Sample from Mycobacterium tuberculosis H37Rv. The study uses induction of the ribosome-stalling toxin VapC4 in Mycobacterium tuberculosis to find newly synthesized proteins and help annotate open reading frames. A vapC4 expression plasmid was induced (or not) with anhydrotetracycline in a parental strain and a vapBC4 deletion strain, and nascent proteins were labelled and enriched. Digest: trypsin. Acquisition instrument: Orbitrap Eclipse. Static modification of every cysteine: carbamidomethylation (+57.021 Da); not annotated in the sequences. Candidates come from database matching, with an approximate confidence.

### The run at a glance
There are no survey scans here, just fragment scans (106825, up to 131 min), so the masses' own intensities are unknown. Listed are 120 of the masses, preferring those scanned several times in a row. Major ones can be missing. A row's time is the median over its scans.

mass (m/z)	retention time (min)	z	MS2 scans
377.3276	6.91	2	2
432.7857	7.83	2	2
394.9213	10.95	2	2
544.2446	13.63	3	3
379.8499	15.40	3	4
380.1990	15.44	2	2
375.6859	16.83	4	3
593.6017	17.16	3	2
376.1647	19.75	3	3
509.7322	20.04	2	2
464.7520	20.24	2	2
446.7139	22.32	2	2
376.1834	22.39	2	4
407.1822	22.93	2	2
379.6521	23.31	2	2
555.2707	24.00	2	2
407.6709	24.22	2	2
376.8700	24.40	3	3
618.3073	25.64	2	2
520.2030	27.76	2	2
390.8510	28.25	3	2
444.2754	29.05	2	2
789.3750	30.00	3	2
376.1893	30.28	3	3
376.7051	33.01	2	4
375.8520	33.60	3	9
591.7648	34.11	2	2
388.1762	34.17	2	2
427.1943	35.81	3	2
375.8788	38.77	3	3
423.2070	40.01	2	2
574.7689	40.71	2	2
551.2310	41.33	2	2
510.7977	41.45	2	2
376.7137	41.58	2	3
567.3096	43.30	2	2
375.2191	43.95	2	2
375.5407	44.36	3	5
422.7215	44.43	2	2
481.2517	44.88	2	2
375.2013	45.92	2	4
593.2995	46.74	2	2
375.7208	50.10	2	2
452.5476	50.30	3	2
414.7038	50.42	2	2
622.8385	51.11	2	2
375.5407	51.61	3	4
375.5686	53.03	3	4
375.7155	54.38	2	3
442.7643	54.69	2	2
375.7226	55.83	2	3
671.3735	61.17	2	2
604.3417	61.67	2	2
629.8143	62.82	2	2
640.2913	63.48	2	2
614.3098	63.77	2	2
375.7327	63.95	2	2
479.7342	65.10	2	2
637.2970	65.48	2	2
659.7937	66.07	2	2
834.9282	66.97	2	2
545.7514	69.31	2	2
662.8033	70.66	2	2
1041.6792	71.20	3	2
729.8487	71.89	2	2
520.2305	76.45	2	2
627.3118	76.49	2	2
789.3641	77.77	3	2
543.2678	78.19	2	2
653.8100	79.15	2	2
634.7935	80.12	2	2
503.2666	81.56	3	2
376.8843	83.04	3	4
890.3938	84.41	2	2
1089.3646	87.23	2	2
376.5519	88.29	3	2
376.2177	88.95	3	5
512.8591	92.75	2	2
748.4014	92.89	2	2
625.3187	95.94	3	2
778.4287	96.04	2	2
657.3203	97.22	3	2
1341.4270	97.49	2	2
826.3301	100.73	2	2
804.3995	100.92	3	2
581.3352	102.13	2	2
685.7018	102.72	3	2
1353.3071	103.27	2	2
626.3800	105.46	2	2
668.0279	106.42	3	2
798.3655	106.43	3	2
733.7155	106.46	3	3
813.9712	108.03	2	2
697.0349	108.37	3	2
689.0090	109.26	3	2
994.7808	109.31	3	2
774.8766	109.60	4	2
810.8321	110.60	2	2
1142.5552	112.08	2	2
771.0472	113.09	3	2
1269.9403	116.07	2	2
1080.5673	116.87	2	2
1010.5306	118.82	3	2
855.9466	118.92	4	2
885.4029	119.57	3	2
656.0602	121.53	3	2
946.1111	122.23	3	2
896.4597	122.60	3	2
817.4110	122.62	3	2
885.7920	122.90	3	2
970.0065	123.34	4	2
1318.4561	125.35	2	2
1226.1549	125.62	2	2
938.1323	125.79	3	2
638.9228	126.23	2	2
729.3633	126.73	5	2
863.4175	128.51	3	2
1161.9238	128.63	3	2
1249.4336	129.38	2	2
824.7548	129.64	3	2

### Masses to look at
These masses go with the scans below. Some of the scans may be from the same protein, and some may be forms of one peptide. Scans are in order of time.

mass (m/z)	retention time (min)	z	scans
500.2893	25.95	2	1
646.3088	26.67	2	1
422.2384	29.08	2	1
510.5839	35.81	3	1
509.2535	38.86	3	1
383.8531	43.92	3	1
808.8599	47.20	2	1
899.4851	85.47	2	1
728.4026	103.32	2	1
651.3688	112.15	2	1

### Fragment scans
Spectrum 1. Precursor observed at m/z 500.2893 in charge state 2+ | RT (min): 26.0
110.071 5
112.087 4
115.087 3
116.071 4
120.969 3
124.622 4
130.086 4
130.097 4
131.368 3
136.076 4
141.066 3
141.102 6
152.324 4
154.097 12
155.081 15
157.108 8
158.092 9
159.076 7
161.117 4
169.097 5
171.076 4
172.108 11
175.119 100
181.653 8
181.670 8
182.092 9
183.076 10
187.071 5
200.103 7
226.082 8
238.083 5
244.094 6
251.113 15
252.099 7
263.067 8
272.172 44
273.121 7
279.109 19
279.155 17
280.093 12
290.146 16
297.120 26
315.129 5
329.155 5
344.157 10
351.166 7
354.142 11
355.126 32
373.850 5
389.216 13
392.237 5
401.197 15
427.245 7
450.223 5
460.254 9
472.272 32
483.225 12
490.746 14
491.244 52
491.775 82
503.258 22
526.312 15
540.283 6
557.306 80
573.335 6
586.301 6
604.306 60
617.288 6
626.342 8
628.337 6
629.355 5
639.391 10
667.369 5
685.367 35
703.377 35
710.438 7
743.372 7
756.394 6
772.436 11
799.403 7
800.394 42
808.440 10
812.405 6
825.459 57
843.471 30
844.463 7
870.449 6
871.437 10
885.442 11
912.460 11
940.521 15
Possible peptides: {"RAAQVIADR": "99%"}
Source protein: Purine nucleoside phosphorylase (punA, P9WP01)
Fragment matches: 112.087 is R-NH3 immonium, 157.108 is y1-H2O, 158.092 is y1-NH3, 175.119 is y1, 273.121 is y2-NH3, 290.146 is y2, 344.157 is y3-NH3, 427.245 is b4, 491.775 is p-NH3++, 526.312 is b5, 573.335 is y5, 639.391 is b6, 710.438 is b7, 772.436 is y7, 808.440 is b8-NH3, 825.459 is b8, 843.471 is y8
Looks chimeric with: QANGAPAVDR, 2+, precursor 499.76. Ions: 200.103 is b2, 389.216 is y3, 460.254 is y4, 557.306 is y5, 685.367 is y7, 799.403 is y8, 870.449 is y9

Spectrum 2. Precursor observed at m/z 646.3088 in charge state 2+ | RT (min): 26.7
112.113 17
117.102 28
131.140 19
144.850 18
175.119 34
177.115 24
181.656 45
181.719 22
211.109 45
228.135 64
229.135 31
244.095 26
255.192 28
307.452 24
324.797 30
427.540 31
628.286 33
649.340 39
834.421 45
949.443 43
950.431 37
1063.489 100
Possible peptides: unassigned

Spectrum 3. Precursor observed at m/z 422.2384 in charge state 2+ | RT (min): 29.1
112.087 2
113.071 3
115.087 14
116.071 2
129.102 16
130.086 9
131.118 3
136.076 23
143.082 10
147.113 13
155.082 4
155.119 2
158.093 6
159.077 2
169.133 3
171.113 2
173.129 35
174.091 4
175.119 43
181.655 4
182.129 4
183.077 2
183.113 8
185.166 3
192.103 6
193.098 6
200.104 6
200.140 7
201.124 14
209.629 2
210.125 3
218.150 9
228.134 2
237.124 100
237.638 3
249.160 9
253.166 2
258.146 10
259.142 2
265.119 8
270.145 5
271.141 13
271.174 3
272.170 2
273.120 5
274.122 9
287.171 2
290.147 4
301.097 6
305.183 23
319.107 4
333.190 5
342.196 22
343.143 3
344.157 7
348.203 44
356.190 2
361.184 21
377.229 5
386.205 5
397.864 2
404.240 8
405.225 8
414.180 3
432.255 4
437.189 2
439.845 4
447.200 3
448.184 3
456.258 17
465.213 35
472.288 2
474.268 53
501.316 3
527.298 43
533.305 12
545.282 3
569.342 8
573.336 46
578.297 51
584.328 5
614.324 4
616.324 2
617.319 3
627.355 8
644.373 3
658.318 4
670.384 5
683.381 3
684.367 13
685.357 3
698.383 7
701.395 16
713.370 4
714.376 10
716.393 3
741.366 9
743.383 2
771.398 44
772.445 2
Against scan 1, this peptide measures about 156.10 Da lighter. Shared peaks include scan 1's y1, y2 and y5. Moved by the same mass: scan 1's b4 to 271.141 (b3 here).
Possible peptides: {"AAQVIADR": "99%"}
Source protein: Purine nucleoside phosphorylase (punA, P9WP01)
Fragment matches: 112.087 is R-NH3 immonium, 115.087 is a2, 143.082 is b2, 158.093 is y1-NH3, 175.119 is y1, 237.638 is y4++, 271.141 is b3, 273.120 is y2-NH3, 287.171 is y5++, 290.147 is y2, 342.196 is y6-H2O++, 344.157 is y3-NH3, 361.184 is y3, 456.258 is y4-H2O, 474.268 is y4, 573.336 is y5, 683.381 is y6-H2O, 684.367 is y6-NH3, 701.395 is y6
Looks chimeric with: TYICSAK, 2+, precursor 421.71. Ions: 147.113 is y1, 218.150 is y2, 265.119 is b2, 305.183 is y3, 465.213 is y4, 578.297 is y5, 741.366 is y6

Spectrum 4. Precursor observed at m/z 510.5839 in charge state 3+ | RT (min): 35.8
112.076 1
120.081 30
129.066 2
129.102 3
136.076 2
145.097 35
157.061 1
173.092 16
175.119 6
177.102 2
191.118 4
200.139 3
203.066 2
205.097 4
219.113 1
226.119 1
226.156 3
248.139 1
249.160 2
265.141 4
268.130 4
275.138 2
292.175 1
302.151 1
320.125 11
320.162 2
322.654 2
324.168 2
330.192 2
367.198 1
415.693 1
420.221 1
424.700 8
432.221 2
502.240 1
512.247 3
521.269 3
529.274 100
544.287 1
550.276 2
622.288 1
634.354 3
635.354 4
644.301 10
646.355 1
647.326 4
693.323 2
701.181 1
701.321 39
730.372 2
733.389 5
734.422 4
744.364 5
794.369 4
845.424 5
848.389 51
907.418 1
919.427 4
Possible peptides: {"SDEQPKPTPGW(+3.99)QR": "40%"}
Source protein: L-gulono-1,4-lactone dehydrogenase (Rv1771, P9WIT3), if the peptide is right
Fragment matches: 175.119 is y1, 203.066 is b2, 324.168 is y5++, 550.276 is y4, 647.326 is y5, 730.372 is y6-H2O, 845.424 is y7

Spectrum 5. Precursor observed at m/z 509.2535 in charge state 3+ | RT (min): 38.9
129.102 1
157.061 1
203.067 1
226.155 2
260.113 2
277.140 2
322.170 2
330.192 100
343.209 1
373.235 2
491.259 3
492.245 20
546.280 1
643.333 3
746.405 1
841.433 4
Possible peptides: {"SDEQPKPTPGWQR": "90%"}
Source protein: L-gulono-1,4-lactone dehydrogenase (Rv1771, P9WIT3)
Fragment matches: 203.067 is b2, 322.170 is y5++, 546.280 is y4, 643.333 is y5, 841.433 is y7

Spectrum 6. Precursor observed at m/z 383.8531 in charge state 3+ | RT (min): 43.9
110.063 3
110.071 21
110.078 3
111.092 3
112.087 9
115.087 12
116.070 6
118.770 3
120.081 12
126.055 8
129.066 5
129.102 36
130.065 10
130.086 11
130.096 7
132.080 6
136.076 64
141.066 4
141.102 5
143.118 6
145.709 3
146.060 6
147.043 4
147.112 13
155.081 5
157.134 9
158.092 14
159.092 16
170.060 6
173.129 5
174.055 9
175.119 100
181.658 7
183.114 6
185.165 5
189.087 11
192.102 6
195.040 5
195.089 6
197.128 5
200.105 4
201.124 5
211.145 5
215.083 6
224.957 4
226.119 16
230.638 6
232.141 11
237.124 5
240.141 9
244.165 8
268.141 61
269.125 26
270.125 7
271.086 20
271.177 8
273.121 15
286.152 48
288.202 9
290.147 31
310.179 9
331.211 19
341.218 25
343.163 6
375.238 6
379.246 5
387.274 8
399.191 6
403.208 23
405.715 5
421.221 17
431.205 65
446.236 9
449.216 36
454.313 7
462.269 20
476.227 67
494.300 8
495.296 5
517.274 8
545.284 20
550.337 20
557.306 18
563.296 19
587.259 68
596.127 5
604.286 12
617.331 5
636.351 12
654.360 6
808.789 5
Possible peptides: {"ERYPQWDR": "99%"}
Source protein: L-gulono-1,4-lactone dehydrogenase (Rv1771, P9WIT3)
Fragment matches: 112.087 is R-NH3 immonium, 136.076 is Y immonium, 158.092 is y1-NH3, 159.092 is W immonium, 175.119 is y1, 226.119 is internal-PQ, 268.141 is b2-H2O, 269.125 is b2-NH3, 273.121 is y2-NH3, 286.152 is b2, 290.147 is y2, 421.221 is a3, 431.205 is b3-H2O, 449.216 is b3, 476.227 is y3, 545.284 is internal-RYPQ, 587.259 is y4-NH3, 604.286 is y4

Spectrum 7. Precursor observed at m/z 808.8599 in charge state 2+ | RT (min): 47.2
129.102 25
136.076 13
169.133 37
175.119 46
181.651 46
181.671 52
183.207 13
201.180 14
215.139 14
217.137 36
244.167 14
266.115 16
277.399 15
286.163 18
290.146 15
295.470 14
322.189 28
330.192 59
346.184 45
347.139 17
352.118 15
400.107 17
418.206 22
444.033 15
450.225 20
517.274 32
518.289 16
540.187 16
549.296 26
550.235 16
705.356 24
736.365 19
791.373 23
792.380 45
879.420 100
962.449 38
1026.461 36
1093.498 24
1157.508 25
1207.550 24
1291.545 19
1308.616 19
Possible peptides: {"LMTNMM(+15.99)SSSTVQDR": "98%"}
Source protein: L-gulono-1,4-lactone dehydrogenase (Rv1771, P9WIT3)
Fragment matches: 175.119 is y1, 217.137 is a2, 290.146 is y2, 346.184 is b3, 347.139 is internal-MTN, 418.206 is y3, 517.274 is y4, 705.356 is y6, 792.380 is y7, 879.420 is y8, 1026.461 is y9, 1093.498 is y10-CH4SO, 1157.508 is y10, 1207.550 is y11-CH4SO

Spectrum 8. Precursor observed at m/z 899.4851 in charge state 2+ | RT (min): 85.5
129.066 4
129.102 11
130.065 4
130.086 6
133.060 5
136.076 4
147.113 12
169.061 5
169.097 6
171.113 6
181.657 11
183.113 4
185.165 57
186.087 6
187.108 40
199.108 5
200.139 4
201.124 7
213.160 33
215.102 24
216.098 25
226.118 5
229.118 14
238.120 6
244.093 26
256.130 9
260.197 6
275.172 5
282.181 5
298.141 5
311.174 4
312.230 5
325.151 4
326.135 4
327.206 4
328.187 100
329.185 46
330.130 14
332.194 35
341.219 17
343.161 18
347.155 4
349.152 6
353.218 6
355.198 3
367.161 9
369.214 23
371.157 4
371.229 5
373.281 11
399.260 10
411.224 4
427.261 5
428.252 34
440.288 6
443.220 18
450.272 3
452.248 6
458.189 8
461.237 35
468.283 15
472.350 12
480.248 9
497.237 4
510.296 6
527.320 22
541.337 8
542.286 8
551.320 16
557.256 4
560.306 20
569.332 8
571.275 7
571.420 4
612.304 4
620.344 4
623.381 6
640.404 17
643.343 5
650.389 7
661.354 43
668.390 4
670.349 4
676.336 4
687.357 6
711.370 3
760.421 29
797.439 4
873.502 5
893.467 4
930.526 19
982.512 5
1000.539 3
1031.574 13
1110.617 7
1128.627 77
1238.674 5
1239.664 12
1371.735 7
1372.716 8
Possible peptides: {"VLDVDQPTGLVTVEGGAK": "99%"}
Source protein: L-gulono-1,4-lactone dehydrogenase (Rv1771, P9WIT3)
Fragment matches: 129.066 is internal-GA, 129.102 is y1-H2O, 130.086 is y1-NH3, 147.113 is y1, 171.113 is internal-GL, 185.165 is a2, 186.087 is internal-GGA, 187.108 is internal-DV-CO, 199.108 is internal-PT, 200.139 is y2-H2O, 201.124 is y2-NH3, 213.160 is b2, 215.102 is internal-DV, 216.098 is internal-DQ-CO, 226.118 is internal-QP, 229.118 is internal-LD, 238.120 is internal-PTG-H2O, 244.093 is internal-DQ, 256.130 is internal-PTG, 275.172 is y3, 328.187 is b3, 330.130 is internal-DVD, 332.194 is y4, 343.161 is internal-VDQ, 369.214 is internal-PTGL, 371.229 is internal-TGLV, 399.260 is a4, 427.261 is b4, 428.252 is y9-H2O++, 443.220 is y5-H2O, 458.189 is internal-DVDQ, 461.237 is y5, 468.283 is internal-PTGLV, 542.286 is b5, 560.306 is y6, 569.332 is internal-PTGLVT, 643.343 is y7-H2O, 661.354 is y7, 670.349 is b6, 760.421 is y8, 873.502 is y9, 930.526 is y10, 1031.574 is y11, 1110.617 is y12-H2O, 1128.627 is y12, 1238.674 is b12, 1239.664 is y13-NH3

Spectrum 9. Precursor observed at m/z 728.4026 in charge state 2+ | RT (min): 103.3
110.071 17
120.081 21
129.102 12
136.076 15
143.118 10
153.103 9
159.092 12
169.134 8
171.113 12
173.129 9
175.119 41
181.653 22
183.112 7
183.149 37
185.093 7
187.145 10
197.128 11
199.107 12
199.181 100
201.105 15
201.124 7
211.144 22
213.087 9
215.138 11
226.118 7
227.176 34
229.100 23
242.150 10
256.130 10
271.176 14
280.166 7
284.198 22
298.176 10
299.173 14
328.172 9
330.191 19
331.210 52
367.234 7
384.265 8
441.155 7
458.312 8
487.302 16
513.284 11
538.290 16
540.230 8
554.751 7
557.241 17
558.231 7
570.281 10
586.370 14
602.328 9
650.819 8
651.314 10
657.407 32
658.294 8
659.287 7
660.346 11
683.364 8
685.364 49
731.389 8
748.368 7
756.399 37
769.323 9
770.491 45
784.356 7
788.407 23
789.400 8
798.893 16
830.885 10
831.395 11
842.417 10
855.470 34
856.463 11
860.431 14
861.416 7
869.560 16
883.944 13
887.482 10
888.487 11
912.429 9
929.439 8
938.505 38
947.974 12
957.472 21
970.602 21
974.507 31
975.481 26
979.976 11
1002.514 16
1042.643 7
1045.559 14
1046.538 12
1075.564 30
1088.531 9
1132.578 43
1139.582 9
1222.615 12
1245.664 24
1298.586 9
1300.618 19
Possible peptides: {"LPLSASVWDIAQR": "99%"}
Source protein: Conserved protein (Rv3190A, I6XGJ1)
Fragment matches: 159.092 is W immonium, 175.119 is y1, 183.149 is a2, 211.144 is b2, 487.302 is y4, 602.328 is y5, 788.407 is y6, 887.482 is y7, 888.487 is y7 M+1, 957.472 is y8-NH3, 974.507 is y8, 1132.578 is y10, 1245.664 is y11
Looks chimeric with: LLGAGITSDAFHM(+15.99)VAPAADGVR, 3+, precursor 729.04. Ions: 227.176 is b2, 284.198 is b3, 331.210 is y3, 685.364 is y7, 756.399 is y8, 855.470 is y9

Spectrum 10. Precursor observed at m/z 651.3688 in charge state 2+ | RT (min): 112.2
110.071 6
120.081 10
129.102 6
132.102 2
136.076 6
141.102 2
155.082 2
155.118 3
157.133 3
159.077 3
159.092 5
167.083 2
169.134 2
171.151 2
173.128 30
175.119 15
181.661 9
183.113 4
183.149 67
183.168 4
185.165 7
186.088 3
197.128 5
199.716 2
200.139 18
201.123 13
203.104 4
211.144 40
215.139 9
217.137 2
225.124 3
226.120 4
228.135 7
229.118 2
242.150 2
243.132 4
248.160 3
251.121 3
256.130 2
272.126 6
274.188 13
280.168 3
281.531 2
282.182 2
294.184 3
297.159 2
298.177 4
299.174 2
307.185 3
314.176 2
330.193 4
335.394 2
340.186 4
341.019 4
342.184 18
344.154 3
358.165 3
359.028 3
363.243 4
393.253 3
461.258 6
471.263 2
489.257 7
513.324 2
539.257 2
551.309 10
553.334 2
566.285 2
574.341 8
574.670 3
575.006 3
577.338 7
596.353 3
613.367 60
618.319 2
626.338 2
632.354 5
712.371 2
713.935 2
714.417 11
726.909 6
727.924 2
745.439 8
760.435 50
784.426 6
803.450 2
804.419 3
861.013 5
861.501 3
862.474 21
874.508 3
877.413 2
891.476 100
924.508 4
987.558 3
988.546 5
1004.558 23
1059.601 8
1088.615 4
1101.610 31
Possible peptides: {"SLPIMFPIEVR": "99%"}
Source protein: L-gulono-1,4-lactone dehydrogenase (Rv1771, P9WIT3)
Fragment matches: 120.081 is F immonium, 173.128 is a2, 175.119 is y1, 183.113 is b2-H2O, 183.149 is internal-LP-CO, 201.123 is b2, 211.144 is internal-LP, 215.139 is internal-IE-CO, 225.124 is internal-IE-H2O, 229.118 is internal-EV, 243.132 is internal-IE, 274.188 is y2, 280.168 is b3-H2O, 298.177 is b3, 307.185 is y5++, 340.186 is internal-PIE, 342.184 is internal-PIM, 393.253 is b4-H2O, 551.309 is y9++, 613.367 is y5, 760.435 is y6, 891.476 is y7, 1004.558 is y8, 1101.610 is y9

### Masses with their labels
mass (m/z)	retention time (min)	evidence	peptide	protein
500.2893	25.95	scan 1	RAAQVIADR	punA
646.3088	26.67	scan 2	no label	-
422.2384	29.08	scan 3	AAQVIADR	punA
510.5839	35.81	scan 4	SDEQPKPTPGW(+3.99)QR (only a guess)	Rv1771, if the peptide is right
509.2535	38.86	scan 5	SDEQPKPTPGWQR	Rv1771
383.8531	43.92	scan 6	ERYPQWDR	Rv1771
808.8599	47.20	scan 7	LMTNMM(+15.99)SSSTVQDR	Rv1771
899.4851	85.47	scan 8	VLDVDQPTGLVTVEGGAK	Rv1771
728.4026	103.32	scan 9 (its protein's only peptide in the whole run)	LPLSASVWDIAQR	Conserved protein (I6XGJ1) (rests on one peptide)
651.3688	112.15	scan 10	SLPIMFPIEVR	Rv1771

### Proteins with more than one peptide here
- Scans 1 and 3: 2 peptides of Purine nucleoside phosphorylase (punA, P9WP01). These scans cover residues 14-22 of its 268 residues.
- Scans 5, 6, 7, 8 and 10: 5 peptides of L-gulono-1,4-lactone dehydrogenase (Rv1771, P9WIT3). These scans cover residues 70-87, 227-239, 270-283, 323-333 and 396-403 of its 428 residues. Scan 4 may belong here too.